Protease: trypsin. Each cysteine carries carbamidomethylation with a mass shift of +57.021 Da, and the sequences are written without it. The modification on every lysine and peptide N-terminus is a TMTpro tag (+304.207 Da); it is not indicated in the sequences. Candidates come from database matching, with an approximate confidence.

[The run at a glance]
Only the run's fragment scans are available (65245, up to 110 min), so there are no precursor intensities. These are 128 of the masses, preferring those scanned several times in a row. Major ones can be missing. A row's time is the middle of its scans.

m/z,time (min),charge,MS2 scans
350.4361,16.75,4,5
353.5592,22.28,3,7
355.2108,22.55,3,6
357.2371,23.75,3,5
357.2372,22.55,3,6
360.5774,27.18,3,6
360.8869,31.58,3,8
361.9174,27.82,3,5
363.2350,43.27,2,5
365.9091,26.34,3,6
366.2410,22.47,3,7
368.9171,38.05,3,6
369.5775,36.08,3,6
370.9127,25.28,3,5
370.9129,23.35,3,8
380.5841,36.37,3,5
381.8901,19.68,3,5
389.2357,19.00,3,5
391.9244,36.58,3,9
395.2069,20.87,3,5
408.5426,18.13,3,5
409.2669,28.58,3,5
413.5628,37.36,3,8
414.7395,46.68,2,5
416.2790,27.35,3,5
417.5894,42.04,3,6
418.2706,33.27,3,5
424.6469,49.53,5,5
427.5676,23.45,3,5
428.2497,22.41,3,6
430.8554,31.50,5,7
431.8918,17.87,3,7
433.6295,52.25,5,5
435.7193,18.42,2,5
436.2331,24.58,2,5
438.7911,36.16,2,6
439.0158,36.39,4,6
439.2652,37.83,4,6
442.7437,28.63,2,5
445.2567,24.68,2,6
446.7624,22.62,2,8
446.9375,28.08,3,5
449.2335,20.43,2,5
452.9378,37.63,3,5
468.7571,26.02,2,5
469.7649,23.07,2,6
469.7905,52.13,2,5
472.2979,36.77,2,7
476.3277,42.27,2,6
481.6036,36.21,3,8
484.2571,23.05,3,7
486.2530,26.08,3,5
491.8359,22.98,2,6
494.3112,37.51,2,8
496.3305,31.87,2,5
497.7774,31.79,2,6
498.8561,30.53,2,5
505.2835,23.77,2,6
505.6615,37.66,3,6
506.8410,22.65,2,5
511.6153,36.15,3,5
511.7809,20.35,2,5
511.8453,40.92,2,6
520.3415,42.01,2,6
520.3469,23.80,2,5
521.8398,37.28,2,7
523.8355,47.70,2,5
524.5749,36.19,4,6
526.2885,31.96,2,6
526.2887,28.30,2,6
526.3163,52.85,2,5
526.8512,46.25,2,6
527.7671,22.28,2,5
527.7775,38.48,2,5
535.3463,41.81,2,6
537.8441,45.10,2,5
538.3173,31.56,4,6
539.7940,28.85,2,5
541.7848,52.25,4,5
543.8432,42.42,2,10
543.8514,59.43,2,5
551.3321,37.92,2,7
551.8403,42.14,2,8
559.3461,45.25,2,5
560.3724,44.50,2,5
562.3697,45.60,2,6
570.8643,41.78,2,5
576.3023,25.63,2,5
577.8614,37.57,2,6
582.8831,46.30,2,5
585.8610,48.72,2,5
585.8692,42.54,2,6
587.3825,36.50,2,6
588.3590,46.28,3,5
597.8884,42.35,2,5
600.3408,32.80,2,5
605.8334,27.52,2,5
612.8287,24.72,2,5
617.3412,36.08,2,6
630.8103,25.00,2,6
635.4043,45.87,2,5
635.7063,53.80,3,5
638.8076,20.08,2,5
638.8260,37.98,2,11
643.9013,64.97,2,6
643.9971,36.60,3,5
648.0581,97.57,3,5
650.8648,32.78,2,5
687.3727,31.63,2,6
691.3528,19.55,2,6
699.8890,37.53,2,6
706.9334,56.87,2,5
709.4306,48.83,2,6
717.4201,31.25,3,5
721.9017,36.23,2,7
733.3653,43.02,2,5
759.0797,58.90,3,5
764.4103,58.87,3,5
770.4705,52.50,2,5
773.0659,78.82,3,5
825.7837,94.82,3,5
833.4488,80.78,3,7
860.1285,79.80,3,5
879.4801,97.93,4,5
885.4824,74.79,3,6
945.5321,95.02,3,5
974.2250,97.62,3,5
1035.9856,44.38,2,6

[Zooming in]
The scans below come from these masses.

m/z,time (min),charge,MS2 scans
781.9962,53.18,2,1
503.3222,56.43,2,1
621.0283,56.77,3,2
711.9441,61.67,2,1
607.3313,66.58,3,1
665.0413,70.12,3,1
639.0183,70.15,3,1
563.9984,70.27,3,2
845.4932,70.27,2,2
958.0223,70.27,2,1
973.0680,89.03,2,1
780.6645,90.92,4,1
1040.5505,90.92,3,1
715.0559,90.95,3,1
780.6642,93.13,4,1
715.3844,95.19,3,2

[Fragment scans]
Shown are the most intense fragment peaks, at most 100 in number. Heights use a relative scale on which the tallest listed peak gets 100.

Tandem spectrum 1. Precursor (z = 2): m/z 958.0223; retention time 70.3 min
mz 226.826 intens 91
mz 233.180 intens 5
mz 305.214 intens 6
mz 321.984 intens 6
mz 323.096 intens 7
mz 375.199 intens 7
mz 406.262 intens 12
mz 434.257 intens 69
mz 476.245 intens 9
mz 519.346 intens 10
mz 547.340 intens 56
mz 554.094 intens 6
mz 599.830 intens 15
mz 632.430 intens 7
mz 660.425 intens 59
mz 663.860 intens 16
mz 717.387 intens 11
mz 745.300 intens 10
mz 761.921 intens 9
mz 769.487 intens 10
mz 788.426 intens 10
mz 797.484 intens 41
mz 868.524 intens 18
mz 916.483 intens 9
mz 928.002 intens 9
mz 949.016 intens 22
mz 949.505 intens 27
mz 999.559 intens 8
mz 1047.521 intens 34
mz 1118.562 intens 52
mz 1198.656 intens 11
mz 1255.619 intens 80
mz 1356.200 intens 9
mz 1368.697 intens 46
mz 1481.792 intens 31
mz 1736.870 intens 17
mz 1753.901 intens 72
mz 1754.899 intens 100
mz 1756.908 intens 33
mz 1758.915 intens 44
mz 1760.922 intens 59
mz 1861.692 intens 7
Rank 1: EILHAMQAQITAER, 99%
Fragment matches: 305.214 = tag ion, 375.199 = y3, 406.262 = a1, 434.257 = b1, 476.245 = y4, 519.346 = a2, 547.340 = b2, 599.830 = b8²⁺, 632.430 = a3, 660.425 = b3, 663.860 = b9²⁺, 717.387 = y6, 761.921 = b11-H2O²⁺, 769.487 = a4, 788.426 = y7, 797.484 = b4, 868.524 = b5, 916.483 = y8, 949.016 = p-H2O²⁺, 949.505 = p-NH3²⁺, 999.559 = b6, 1047.521 = y9, 1118.562 = y10, 1198.656 = b8, 1255.619 = y11, 1368.697 = y12, 1481.792 = y13

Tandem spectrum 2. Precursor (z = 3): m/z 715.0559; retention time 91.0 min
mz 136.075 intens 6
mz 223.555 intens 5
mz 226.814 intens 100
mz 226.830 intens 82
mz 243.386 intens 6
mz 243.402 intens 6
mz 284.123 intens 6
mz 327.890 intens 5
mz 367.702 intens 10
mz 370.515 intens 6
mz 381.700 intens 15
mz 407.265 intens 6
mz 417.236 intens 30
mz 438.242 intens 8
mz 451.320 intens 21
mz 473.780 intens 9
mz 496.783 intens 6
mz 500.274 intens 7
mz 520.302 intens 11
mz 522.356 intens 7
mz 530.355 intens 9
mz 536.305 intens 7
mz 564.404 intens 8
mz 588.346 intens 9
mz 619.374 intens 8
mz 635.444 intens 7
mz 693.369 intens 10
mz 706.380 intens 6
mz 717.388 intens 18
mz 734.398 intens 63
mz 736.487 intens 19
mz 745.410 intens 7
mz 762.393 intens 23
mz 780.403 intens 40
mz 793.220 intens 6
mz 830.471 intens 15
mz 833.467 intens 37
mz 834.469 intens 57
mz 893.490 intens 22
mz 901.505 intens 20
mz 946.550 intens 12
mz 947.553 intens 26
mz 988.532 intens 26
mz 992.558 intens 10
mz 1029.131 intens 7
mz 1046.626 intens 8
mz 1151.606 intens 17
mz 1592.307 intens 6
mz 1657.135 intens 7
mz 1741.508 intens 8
Rank 1: STAESIVYSALETLAQR, 99%
Fragment matches: 136.075 = imm. Y, 588.346 = y5, 693.369 = b4, 717.388 = y6, 762.393 = b5-H2O, 780.403 = b5, 830.471 = y7, 893.490 = b6, 901.505 = y8, 988.532 = y9, 992.558 = b7, 1151.606 = y10

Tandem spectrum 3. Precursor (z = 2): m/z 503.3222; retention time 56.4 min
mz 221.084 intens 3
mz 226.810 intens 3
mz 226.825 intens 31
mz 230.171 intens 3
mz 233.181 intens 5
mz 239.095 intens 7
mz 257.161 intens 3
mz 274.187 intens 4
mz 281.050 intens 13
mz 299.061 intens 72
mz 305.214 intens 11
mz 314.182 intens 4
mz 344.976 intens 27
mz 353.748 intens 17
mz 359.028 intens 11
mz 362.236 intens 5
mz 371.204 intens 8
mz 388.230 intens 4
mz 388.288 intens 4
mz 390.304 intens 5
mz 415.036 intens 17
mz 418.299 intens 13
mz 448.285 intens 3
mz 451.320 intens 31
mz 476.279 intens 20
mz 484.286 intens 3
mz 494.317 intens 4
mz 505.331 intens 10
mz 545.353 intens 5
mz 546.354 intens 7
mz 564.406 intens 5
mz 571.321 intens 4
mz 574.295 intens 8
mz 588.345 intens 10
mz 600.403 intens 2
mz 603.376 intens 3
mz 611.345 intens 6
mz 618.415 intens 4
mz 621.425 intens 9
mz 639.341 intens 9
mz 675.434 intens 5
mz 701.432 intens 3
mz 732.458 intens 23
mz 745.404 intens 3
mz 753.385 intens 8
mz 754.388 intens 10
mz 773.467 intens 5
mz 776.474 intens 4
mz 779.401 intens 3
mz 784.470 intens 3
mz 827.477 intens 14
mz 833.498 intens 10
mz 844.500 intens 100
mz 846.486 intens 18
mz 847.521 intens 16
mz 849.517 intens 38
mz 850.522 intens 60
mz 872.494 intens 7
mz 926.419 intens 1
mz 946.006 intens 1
Rank 1: ISLGGVR, 90%
Fragment matches: 257.161 = y2-NH3, 274.187 = y2, 305.214 = tag ion, 314.182 = y3-NH3, 371.204 = y4-NH3, 388.230 = y4, 390.304 = a1, 418.299 = b1, 484.286 = y5-NH3, 494.317 = p-H2O²⁺, 505.331 = b2, 571.321 = y6-NH3, 588.345 = y6, 600.403 = b3-H2O, 618.415 = b3, 675.434 = b4, 732.458 = b5

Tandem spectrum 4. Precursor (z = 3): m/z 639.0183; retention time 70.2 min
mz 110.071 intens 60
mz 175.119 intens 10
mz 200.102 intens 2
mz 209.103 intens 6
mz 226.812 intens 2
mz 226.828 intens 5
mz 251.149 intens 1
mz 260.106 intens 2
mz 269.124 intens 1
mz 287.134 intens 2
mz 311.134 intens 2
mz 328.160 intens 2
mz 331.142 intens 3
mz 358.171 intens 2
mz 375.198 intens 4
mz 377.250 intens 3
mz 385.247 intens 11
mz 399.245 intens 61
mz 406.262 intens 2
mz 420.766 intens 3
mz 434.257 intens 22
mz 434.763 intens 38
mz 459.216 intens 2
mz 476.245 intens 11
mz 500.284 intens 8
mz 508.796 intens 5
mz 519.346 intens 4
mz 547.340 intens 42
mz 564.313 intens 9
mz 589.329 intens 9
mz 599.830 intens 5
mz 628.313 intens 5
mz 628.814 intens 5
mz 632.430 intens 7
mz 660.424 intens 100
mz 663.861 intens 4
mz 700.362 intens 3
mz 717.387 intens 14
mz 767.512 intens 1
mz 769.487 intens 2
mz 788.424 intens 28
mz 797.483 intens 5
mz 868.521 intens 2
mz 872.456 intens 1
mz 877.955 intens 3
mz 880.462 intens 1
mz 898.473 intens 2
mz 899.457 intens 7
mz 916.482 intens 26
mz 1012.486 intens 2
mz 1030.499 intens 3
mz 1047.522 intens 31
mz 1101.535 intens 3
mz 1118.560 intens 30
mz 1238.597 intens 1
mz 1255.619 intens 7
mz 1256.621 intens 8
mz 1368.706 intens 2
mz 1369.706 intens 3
The same neutral mass as scan 1, at another charge and at about the same time. Shared peaks include scan 1's y4, y6, y7, y8, y9, y10, y11 and y12.
Rank 1: EILHAMQAQITAER, 99%
Fragment matches: 110.071 = imm. H, 175.119 = y1, 200.102 = int. QA, 209.103 = int. HA, 251.149 = int. LH, 260.106 = int. MQ, 287.134 = y2-NH3, 328.160 = int. QAQ, 331.142 = int. AMQ, 358.171 = y3-NH3, 375.198 = y3, 399.245 = b4²⁺, 406.262 = a1, 434.257 = b1, 434.763 = b5²⁺, 459.216 = y4-NH3, 476.245 = y4, 500.284 = b6²⁺, 519.346 = a2, 547.340 = b2, 564.313 = b7²⁺, 589.329 = y5, 599.830 = b8²⁺, 628.313 = y11²⁺, 628.814 = y11²⁺ iso1, 632.430 = a3, 660.424 = b3, 663.861 = b9²⁺, 700.362 = y6-NH3, 717.387 = y6, 769.487 = a4, 788.424 = y7, 797.483 = b4, 868.521 = b5, 898.473 = y8-H2O, 899.457 = y8-NH3, 916.482 = y8, 1030.499 = y9-NH3, 1047.522 = y9, 1101.535 = y10-NH3, 1118.560 = y10, 1238.597 = y11-NH3, 1255.619 = y11, 1256.621 = y11 iso1, 1368.706 = y12, 1369.706 = y12 iso1

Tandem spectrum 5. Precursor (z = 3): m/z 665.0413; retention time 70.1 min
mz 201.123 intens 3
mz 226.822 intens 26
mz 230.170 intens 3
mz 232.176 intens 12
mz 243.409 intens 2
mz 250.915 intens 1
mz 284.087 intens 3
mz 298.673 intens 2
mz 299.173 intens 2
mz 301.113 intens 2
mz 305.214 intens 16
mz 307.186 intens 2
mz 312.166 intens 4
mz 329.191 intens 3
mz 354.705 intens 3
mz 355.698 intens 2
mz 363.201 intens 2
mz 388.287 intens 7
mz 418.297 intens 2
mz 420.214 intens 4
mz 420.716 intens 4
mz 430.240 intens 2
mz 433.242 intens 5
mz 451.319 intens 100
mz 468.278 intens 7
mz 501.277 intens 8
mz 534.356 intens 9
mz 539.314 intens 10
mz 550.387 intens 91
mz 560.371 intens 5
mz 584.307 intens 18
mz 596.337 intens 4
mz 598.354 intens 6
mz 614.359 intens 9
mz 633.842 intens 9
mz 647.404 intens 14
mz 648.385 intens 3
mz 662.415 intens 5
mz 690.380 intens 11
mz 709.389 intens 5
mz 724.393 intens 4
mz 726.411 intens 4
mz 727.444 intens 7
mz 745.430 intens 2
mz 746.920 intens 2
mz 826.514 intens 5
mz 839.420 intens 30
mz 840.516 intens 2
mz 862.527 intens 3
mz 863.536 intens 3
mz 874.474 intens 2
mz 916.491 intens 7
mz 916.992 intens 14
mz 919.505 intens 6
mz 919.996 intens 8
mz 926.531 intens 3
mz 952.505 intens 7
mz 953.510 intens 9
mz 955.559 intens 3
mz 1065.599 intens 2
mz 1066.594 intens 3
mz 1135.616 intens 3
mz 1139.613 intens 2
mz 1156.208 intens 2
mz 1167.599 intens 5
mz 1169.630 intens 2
Rank 1: RNTSGAFEVLLATPGR, 90%
Fragment matches: 299.173 = y6-NH3²⁺, 305.214 = tag ion, 312.166 = y3-NH3, 329.191 = y3, 430.240 = y4, 501.277 = y5, 584.307 = b8²⁺, 614.359 = y6, 633.842 = b9²⁺, 690.380 = b10²⁺, 727.444 = y7, 745.430 = b4-H2O, 746.920 = b11²⁺, 826.514 = y8, 874.474 = b6-NH3, 955.559 = y9, 1139.613 = a8, 1167.599 = b8

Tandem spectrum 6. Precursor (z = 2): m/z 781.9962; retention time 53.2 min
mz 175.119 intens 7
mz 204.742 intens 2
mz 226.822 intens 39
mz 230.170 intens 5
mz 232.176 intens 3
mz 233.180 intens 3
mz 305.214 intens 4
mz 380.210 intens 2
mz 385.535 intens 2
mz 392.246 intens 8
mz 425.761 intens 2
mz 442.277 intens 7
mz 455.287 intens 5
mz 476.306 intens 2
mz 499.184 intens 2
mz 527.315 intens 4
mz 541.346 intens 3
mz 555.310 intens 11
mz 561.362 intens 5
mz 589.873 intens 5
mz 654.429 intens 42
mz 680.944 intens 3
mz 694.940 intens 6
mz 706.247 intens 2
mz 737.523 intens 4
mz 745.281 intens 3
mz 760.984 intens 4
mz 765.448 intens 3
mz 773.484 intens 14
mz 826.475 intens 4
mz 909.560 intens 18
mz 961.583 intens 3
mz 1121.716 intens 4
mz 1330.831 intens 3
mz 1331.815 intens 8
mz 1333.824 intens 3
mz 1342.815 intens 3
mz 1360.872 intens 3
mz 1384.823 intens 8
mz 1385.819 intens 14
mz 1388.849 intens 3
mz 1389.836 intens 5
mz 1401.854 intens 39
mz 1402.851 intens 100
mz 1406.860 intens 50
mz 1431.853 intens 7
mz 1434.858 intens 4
Rank 1: KGDIVGPIR, 99%
Fragment matches: 175.119 = y1, 305.214 = tag ion, 442.277 = y4, 541.346 = y5, 561.362 = b5²⁺, 589.873 = b6²⁺, 654.429 = y6, 694.940 = b8²⁺, 737.523 = b1, 773.484 = p-NH3²⁺, 826.475 = y8, 909.560 = b3, 1121.716 = b5

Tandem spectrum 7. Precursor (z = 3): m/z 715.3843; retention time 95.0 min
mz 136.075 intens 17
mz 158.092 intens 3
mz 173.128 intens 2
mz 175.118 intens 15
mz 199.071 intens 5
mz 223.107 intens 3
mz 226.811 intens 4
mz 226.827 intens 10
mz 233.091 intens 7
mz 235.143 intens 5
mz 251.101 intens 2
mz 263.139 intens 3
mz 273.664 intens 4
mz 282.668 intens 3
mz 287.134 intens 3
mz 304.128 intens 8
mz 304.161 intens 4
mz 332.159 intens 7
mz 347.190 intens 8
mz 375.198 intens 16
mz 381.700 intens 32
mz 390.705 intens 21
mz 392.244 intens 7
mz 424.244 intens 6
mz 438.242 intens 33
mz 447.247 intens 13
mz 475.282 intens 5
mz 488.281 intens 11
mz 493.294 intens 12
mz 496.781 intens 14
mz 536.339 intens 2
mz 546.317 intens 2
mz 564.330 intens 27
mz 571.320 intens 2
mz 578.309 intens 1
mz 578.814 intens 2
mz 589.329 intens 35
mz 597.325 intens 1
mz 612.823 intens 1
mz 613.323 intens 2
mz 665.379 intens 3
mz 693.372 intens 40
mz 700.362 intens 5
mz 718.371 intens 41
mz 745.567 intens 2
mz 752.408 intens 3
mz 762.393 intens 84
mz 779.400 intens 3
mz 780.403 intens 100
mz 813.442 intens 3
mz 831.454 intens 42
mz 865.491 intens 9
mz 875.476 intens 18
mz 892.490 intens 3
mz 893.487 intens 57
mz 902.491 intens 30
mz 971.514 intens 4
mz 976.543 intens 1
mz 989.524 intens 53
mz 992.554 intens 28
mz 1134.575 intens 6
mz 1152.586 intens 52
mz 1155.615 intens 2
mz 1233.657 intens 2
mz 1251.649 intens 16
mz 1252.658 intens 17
Compared with scan 2, this peptide measures about 0.99 Da heavier. Recurring here: scan 2's b4, b5, b6 and b7. Shifted by that mass: scan 2's y5 to 589.329, y6 to 718.371, y7 to 831.454, y8 to 902.491, y9 to 989.524.
Rank 1: STAESIVYSALETLAQ(deam)R, 99%
Fragment matches: 136.075 = imm. Y, 158.092 = y1-NH3, 175.118 = y1, 223.107 = int. YS-CO, 233.091 = int. YS-H2O, 235.143 = int. VY-CO, 251.101 = int. YS, 263.139 = int. VY, 287.134 = y2-NH3, 304.161 = y2, 375.198 = y3, 392.244 = b1, 475.282 = b2-H2O, 488.281 = y4, 493.294 = b2, 536.339 = a3, 546.317 = b3-H2O, 564.330 = b3, 571.320 = y5-H2O, 589.329 = y5, 665.379 = a4, 693.372 = b4, 700.362 = y6-H2O, 718.371 = y6, 752.408 = a5, 762.393 = b5-H2O, 780.403 = b5, 813.442 = y7-H2O, 831.454 = y7, 865.491 = a6, 875.476 = b6-H2O, 893.487 = b6, 902.491 = y8, 971.514 = y9-H2O, 989.524 = y9, 992.554 = b7, 1134.575 = y10-H2O, 1152.586 = y10, 1155.615 = b8, 1251.649 = y11, 1252.658 = y11 iso1

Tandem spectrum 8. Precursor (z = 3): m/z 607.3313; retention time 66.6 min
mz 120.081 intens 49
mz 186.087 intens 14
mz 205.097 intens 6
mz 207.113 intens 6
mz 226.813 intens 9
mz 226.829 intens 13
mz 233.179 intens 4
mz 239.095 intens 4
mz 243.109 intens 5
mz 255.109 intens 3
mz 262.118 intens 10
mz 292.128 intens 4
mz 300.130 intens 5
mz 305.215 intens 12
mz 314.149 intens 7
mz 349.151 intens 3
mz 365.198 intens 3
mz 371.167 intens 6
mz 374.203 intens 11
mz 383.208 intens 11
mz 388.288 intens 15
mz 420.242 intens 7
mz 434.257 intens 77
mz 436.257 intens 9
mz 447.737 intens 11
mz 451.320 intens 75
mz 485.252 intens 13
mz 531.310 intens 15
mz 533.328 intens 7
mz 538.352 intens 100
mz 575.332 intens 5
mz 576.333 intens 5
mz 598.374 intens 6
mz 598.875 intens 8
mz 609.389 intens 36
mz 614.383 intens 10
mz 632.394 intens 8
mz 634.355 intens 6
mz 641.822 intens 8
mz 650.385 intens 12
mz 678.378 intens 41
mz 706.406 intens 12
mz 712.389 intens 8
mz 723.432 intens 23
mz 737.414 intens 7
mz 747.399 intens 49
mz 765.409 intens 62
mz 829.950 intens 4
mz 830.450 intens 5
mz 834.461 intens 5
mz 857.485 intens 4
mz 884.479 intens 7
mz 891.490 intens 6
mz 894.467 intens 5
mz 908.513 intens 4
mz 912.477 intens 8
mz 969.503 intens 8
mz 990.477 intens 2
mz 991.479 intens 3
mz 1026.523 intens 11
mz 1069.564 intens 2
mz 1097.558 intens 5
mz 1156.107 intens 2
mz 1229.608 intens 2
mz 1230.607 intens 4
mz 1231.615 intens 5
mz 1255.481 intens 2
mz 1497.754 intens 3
Rank 1: EPFSFGGANASK, 99%
Fragment matches: 120.081 = imm. F, 186.087 = int. AN, 205.097 = int. FG, 243.109 = int. GAN, 262.118 = int. FGG, 292.128 = int. SFG, 300.130 = int. GGAN, 305.215 = tag ion, 314.149 = int. GANA, 349.151 = int. SFGG, 434.257 = b1, 451.320 = y1, 531.310 = b2, 538.352 = y2, 609.389 = y3, 650.385 = a3, 678.378 = b3, 706.406 = y4-NH3, 723.432 = y4, 737.414 = a4, 747.399 = b4-H2O, 765.409 = b4, 834.461 = y6-NH3, 884.479 = a5, 891.490 = y7-NH3, 894.467 = b5-H2O, 908.513 = y7, 912.477 = b5, 969.503 = b6, 1026.523 = b7, 1069.564 = a8, 1097.558 = b8

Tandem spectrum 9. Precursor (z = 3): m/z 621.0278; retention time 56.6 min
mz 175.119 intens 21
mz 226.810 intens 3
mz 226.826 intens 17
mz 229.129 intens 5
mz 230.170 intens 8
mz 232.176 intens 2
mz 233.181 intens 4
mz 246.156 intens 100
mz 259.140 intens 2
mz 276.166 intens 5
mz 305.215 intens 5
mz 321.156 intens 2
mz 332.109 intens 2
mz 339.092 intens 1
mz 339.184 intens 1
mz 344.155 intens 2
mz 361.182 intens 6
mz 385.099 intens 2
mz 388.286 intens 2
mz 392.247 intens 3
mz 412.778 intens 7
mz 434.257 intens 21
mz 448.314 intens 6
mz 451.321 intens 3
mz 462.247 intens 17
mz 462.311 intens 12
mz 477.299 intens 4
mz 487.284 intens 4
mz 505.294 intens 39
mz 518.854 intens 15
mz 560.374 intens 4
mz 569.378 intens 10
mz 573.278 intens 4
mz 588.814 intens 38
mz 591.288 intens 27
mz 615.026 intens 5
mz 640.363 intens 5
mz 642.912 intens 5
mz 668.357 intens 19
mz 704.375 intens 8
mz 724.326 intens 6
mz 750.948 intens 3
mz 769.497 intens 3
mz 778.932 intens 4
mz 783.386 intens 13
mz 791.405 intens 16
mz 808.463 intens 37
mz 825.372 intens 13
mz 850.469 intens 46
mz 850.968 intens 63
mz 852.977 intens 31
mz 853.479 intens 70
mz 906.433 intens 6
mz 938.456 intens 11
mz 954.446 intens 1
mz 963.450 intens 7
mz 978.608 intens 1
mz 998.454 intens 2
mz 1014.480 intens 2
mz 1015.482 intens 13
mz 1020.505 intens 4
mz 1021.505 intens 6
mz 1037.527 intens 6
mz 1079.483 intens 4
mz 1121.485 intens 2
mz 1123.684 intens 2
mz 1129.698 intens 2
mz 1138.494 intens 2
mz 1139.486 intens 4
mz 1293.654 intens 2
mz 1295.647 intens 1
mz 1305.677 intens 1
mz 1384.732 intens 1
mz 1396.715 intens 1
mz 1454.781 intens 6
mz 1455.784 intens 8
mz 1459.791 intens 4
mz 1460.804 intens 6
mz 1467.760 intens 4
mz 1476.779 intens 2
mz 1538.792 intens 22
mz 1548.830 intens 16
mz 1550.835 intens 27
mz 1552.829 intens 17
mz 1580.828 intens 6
Rank 1: SKVITFSEDAR, 50%; else SKVLTFSEDAR, 50%
I/L variants: identical fragment masses.
Fragment matches (best match): 175.119 = y1, 229.129 = y2-NH3, 246.156 = y2, 305.215 = tag ion, 332.109 = int. SED, 344.155 = y3-NH3, 361.182 = y3, 392.247 = b1, 412.778 = b2²⁺, 462.311 = b3²⁺, 518.854 = b4²⁺, 560.374 = b5-H2O²⁺, 569.378 = b5²⁺, 615.026 = p-H2O³⁺, 642.912 = b6²⁺, 724.326 = y6, 750.948 = b8²⁺, 808.463 = b9²⁺, 825.372 = y7, 938.456 = y8, 1020.505 = y9-NH3, 1037.527 = y9
Looks chimeric with: EAYDNGDSIEWTR/3 at m/z 620.63, with 276.166 = y2, 462.247 = y3, 505.294 = b2, 591.288 = y4, 668.357 = b3, 704.375 = y5, 783.386 = b4, 791.405 = y6, 906.433 = y7, 954.446 = b6, 963.450 = y8

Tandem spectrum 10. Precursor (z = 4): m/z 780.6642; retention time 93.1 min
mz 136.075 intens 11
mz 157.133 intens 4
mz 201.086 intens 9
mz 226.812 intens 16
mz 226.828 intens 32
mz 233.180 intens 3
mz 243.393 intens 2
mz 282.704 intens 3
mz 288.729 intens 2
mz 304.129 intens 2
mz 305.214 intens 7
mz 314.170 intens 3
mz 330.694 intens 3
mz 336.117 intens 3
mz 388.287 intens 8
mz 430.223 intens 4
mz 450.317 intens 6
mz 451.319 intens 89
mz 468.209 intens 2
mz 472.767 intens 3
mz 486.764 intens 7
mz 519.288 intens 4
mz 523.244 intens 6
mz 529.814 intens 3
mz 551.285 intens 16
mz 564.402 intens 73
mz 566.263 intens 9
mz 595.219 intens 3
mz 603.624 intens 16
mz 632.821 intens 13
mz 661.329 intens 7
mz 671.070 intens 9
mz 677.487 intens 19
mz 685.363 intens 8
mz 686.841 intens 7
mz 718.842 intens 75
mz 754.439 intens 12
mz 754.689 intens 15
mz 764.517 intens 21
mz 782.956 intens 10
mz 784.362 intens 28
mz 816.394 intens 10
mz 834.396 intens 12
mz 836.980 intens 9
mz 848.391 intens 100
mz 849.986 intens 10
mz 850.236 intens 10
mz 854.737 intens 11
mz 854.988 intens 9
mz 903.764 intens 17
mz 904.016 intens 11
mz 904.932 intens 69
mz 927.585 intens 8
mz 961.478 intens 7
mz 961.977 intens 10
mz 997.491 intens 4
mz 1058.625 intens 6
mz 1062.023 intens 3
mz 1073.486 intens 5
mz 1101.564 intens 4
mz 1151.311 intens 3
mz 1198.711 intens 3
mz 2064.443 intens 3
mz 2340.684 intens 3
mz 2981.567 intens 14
Rank 1: M(ox)VHNGIEYGDMQLIAEAYSLLK, 99%
Fragment matches: 136.075 = imm. Y, 201.086 = int. AE, 282.704 = y2²⁺, 305.214 = tag ion, 314.170 = int. IAE, 336.117 = int. YGD, 430.223 = b5²⁺, 451.319 = y1, 486.764 = b6²⁺, 551.285 = b7²⁺, 564.402 = y2, 632.821 = b8²⁺, 661.329 = b9²⁺, 677.487 = y3, 718.842 = b10²⁺, 764.517 = y4, 784.362 = b11²⁺, 848.391 = b12²⁺, 904.932 = b13²⁺, 927.585 = y5, 961.478 = b14²⁺, 961.977 = b14²⁺ iso1, 1101.564 = b7

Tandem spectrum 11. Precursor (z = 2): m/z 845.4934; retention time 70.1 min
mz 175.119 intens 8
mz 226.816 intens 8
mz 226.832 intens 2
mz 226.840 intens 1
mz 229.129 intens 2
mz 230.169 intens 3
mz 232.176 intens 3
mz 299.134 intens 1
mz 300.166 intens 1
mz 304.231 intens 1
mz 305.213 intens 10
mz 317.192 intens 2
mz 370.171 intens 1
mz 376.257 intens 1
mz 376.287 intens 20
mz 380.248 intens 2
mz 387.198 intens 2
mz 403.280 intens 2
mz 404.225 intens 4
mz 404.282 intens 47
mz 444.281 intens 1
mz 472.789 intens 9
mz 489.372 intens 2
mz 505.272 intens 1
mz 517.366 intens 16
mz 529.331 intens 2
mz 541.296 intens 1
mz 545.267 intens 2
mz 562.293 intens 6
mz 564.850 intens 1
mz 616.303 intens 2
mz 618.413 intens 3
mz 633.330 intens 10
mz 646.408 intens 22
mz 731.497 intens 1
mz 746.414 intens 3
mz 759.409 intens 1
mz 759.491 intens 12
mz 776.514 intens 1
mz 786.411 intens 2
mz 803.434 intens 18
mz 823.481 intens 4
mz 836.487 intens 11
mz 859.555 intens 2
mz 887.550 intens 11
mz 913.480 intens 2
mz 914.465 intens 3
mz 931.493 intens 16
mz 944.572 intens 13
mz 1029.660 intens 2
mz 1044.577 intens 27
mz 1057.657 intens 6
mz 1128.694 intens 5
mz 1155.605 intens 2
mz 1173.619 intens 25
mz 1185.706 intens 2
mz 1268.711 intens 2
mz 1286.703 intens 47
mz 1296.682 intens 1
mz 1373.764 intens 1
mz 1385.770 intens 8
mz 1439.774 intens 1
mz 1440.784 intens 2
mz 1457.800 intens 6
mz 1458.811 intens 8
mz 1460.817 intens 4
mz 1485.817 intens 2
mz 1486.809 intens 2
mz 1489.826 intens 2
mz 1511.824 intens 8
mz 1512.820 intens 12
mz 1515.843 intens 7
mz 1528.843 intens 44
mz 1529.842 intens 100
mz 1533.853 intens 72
Rank 1: VIELQGIAGTSAAR, 99%
Fragment matches: 175.119 = y1, 229.129 = y2-NH3, 300.166 = y3-NH3, 305.213 = tag ion, 317.192 = y3, 376.287 = a1, 387.198 = y4-NH3, 404.225 = y4, 404.282 = b1, 489.372 = a2, 505.272 = y5, 517.366 = b2, 545.267 = y6-NH3, 562.293 = y6, 616.303 = y7-NH3, 618.413 = a3, 633.330 = y7, 646.408 = b3, 731.497 = a4, 746.414 = y8, 759.491 = b4, 786.411 = y9-NH3, 803.434 = y9, 836.487 = p-H2O²⁺, 859.555 = a5, 887.550 = b5, 913.480 = y10-H2O, 914.465 = y10-NH3, 931.493 = y10, 944.572 = b6, 1029.660 = a7, 1044.577 = y11, 1057.657 = b7, 1128.694 = b8, 1155.605 = y12-H2O, 1173.619 = y12, 1185.706 = b9, 1286.703 = y13

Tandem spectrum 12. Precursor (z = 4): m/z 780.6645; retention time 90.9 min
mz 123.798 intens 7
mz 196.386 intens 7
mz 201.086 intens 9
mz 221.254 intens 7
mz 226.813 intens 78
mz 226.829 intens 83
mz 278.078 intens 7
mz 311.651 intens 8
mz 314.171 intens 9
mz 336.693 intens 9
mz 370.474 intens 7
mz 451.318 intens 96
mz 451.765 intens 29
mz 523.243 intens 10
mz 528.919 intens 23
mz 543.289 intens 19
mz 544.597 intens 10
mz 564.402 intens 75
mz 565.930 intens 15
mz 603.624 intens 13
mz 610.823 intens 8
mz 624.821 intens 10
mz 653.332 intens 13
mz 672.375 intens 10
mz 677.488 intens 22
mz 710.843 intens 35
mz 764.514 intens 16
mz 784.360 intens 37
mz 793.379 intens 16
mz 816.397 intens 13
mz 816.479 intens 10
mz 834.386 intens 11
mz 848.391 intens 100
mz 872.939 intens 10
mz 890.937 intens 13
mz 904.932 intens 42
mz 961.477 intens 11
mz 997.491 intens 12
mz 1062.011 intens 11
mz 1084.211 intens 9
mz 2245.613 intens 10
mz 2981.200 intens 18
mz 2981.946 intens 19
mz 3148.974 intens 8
The same precursor as scan 10, but 2 min earlier. A modification may sit on another residue here, which would move the fragments between the two sites. Shared peaks include scan 10's b11²⁺, b12²⁺, b13²⁺, b14²⁺, y1, y2, y3 and y4.
Rank 1: MVHNGIEYGDM(ox)QLIAEAYSLLK, 99%
Fragment matches: 201.086 = int. AE, 314.171 = int. IAE, 336.693 = b3²⁺, 451.318 = y1, 543.289 = b7²⁺, 564.402 = y2, 624.821 = b8²⁺, 653.332 = b9²⁺, 672.375 = b3, 677.488 = y3, 710.843 = b10²⁺, 764.514 = y4, 784.360 = b11²⁺, 848.391 = b12²⁺, 904.932 = b13²⁺, 961.477 = b14²⁺

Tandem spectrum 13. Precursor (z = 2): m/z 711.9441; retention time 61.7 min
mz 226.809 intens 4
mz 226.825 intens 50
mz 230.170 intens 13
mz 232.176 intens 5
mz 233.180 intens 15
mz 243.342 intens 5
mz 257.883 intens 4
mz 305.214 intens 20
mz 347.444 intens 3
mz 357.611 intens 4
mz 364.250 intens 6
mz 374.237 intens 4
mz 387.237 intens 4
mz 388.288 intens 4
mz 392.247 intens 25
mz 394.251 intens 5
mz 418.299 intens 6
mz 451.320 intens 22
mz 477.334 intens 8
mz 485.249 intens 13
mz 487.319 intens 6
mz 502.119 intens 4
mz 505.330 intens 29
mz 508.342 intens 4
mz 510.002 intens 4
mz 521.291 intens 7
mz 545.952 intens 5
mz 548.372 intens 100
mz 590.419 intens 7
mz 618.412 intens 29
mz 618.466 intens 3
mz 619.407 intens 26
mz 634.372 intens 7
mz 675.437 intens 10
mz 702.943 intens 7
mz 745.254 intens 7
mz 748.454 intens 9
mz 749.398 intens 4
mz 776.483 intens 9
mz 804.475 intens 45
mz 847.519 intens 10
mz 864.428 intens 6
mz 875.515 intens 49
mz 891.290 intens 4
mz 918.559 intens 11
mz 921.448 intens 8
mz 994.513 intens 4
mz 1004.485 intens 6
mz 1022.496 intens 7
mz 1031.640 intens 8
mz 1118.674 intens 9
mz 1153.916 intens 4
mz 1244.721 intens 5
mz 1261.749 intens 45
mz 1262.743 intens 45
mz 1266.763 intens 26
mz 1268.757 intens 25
Rank 1: SLLGEAPK, 99%
Fragment matches: 305.214 = tag ion, 364.250 = a1, 392.247 = b1, 451.320 = y1, 477.334 = a2, 487.319 = b2-H2O, 505.330 = b2, 548.372 = y2, 590.419 = a3, 618.412 = b3, 619.407 = y3, 675.437 = b4, 702.943 = p-H2O²⁺, 748.454 = y4, 776.483 = a5, 804.475 = b5, 847.519 = a6, 875.515 = b6, 918.559 = y6, 1031.640 = y7

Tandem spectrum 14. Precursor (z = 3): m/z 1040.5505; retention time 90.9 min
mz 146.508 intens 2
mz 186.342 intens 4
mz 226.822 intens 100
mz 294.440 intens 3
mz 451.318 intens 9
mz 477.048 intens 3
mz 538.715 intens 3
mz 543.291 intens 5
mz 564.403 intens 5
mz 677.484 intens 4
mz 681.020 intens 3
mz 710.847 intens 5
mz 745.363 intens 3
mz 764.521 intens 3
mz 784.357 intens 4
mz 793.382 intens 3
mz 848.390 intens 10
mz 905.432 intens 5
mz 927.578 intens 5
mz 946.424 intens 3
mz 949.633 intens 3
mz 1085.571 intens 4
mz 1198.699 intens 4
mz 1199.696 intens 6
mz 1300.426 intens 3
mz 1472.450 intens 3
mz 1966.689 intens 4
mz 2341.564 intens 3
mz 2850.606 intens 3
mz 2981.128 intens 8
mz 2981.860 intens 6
Same neutral mass as scan 12, in a different charge state and at about the same time. Recurring here: scan 12's b7²⁺, b10²⁺, b11²⁺, b12²⁺, y1, y2, y3 and y4.
Rank 1: MVHNGIEYGDM(ox)QLIAEAYSLLK, 90%
Fragment matches: 451.318 = y1, 543.291 = b7²⁺, 564.403 = y2, 677.484 = y3, 710.847 = b10²⁺, 764.521 = y4, 784.357 = b11²⁺, 848.390 = b12²⁺, 927.578 = y5, 1085.571 = b7, 1198.699 = y8, 1199.696 = y8 iso1

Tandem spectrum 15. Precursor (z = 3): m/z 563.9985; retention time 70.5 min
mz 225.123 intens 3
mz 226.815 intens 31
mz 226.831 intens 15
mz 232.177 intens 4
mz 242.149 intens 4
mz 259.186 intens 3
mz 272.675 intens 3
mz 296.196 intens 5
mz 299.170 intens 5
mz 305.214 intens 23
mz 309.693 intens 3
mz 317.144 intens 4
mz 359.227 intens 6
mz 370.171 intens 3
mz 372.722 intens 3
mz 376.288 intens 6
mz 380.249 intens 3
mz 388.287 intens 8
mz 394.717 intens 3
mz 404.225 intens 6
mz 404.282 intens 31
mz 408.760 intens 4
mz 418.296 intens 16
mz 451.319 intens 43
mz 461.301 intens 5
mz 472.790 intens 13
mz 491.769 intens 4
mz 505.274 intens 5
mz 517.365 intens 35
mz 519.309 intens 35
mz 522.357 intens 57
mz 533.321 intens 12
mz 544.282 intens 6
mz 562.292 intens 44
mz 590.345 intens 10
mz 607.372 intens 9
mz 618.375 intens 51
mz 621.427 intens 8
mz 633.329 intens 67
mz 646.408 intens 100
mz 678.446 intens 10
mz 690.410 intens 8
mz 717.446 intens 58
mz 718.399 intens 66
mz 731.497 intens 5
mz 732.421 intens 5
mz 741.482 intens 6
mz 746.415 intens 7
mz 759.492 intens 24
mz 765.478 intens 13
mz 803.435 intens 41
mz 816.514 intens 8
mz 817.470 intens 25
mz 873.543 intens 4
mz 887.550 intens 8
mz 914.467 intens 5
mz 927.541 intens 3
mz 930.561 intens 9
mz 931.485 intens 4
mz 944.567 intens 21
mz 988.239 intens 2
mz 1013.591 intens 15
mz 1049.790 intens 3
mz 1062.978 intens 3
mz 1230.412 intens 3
The same neutral mass as scan 11, at another charge and at about the same time. Shared peaks include scan 11's b6, y4, y5, y6, y7, y8, y9 and y10.
Rank 1: VIELQGIAGTSAAR, 99%
Fragment matches: 242.149 = int. GIA, 299.170 = int. LQG, 305.214 = tag ion, 317.144 = int. AGTS, 376.288 = a1, 404.225 = y4, 404.282 = b1, 505.274 = y5, 517.365 = b2, 544.282 = y6-H2O, 562.292 = y6, 633.329 = y7, 646.408 = b3, 731.497 = a4, 741.482 = b4-H2O, 746.415 = y8, 759.492 = b4, 803.435 = y9, 887.550 = b5, 914.467 = y10-NH3, 927.541 = b6-NH3, 931.485 = y10, 944.567 = b6

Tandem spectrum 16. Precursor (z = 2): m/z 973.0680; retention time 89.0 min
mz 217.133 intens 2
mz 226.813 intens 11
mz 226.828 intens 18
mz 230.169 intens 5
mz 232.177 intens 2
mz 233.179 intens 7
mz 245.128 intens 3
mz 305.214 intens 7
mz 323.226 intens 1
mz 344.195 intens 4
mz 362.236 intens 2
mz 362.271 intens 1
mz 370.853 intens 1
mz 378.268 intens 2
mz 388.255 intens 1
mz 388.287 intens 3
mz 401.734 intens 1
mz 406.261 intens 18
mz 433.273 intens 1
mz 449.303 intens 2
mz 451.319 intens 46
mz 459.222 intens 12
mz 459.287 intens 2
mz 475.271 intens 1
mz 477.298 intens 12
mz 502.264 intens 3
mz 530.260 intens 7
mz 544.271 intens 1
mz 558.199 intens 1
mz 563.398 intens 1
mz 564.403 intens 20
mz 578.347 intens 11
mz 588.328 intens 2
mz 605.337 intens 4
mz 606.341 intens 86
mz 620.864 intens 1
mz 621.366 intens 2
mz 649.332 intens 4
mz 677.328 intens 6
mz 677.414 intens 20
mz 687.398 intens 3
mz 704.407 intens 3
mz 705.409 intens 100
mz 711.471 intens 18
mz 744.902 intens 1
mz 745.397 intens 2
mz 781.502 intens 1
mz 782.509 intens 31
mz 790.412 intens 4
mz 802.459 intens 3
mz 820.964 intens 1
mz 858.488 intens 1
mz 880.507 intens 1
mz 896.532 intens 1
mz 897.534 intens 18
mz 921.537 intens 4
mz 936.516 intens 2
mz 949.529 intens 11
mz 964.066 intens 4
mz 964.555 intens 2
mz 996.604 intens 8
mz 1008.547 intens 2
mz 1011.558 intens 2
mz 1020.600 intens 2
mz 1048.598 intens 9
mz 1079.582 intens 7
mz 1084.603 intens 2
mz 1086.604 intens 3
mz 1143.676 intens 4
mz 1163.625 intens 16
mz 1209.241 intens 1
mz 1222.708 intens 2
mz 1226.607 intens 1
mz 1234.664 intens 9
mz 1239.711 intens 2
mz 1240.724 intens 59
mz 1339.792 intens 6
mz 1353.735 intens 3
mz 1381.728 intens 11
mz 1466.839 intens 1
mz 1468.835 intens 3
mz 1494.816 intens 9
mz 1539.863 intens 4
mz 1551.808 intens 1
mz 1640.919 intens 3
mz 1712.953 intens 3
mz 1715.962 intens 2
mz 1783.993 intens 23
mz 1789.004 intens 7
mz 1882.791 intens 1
Rank 1: TAEVPFVDAFIK, 99%
Fragment matches: 217.133 = int. PF-CO, 245.128 = int. PF, 305.214 = tag ion, 344.195 = int. VPF, 378.268 = a1, 406.261 = b1, 449.303 = a2, 451.319 = y1, 459.222 = int. PFVD, 459.287 = b2-H2O, 477.298 = b2, 530.260 = int. PFVDA, 564.403 = y2, 578.347 = a3, 588.328 = b3-H2O, 606.341 = b3, 620.864 = y8²⁺, 621.366 = y8²⁺ iso1, 677.328 = int. PFVDAF, 677.414 = a4, 687.398 = b4-H2O, 705.409 = b4, 711.471 = y3, 782.509 = y4, 802.459 = b5, 880.507 = y5-NH3, 897.534 = y5, 921.537 = a6, 949.529 = b6, 964.066 = p-H2O²⁺, 964.555 = p-NH3²⁺, 996.604 = y6, 1020.600 = a7, 1048.598 = b7, 1143.676 = y7, 1163.625 = b8, 1222.708 = y8-H2O, 1234.664 = b9, 1240.724 = y8, 1339.792 = y9, 1353.735 = a10, 1381.728 = b10, 1468.835 = y10, 1494.816 = b11, 1539.863 = y11

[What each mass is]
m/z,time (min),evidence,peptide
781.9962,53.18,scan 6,KGDIVGPIR
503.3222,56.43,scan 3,ISLGGVR
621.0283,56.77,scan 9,SKVITFSEDAR (I or L uncertain)
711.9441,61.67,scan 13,SLLGEAPK
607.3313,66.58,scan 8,EPFSFGGANASK
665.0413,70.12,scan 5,RNTSGAFEVLLATPGR
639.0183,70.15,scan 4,EILHAMQAQITAER
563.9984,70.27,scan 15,VIELQGIAGTSAAR
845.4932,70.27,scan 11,VIELQGIAGTSAAR
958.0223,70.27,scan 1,EILHAMQAQITAER
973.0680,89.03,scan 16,TAEVPFVDAFIK
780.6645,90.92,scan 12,MVHNGIEYGDM(ox)QLIAEAYSLLK
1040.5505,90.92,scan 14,MVHNGIEYGDM(ox)QLIAEAYSLLK
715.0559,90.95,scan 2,STAESIVYSALETLAQR
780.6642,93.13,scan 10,M(ox)VHNGIEYGDMQLIAEAYSLLK
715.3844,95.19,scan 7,STAESIVYSALETLAQ(deam)R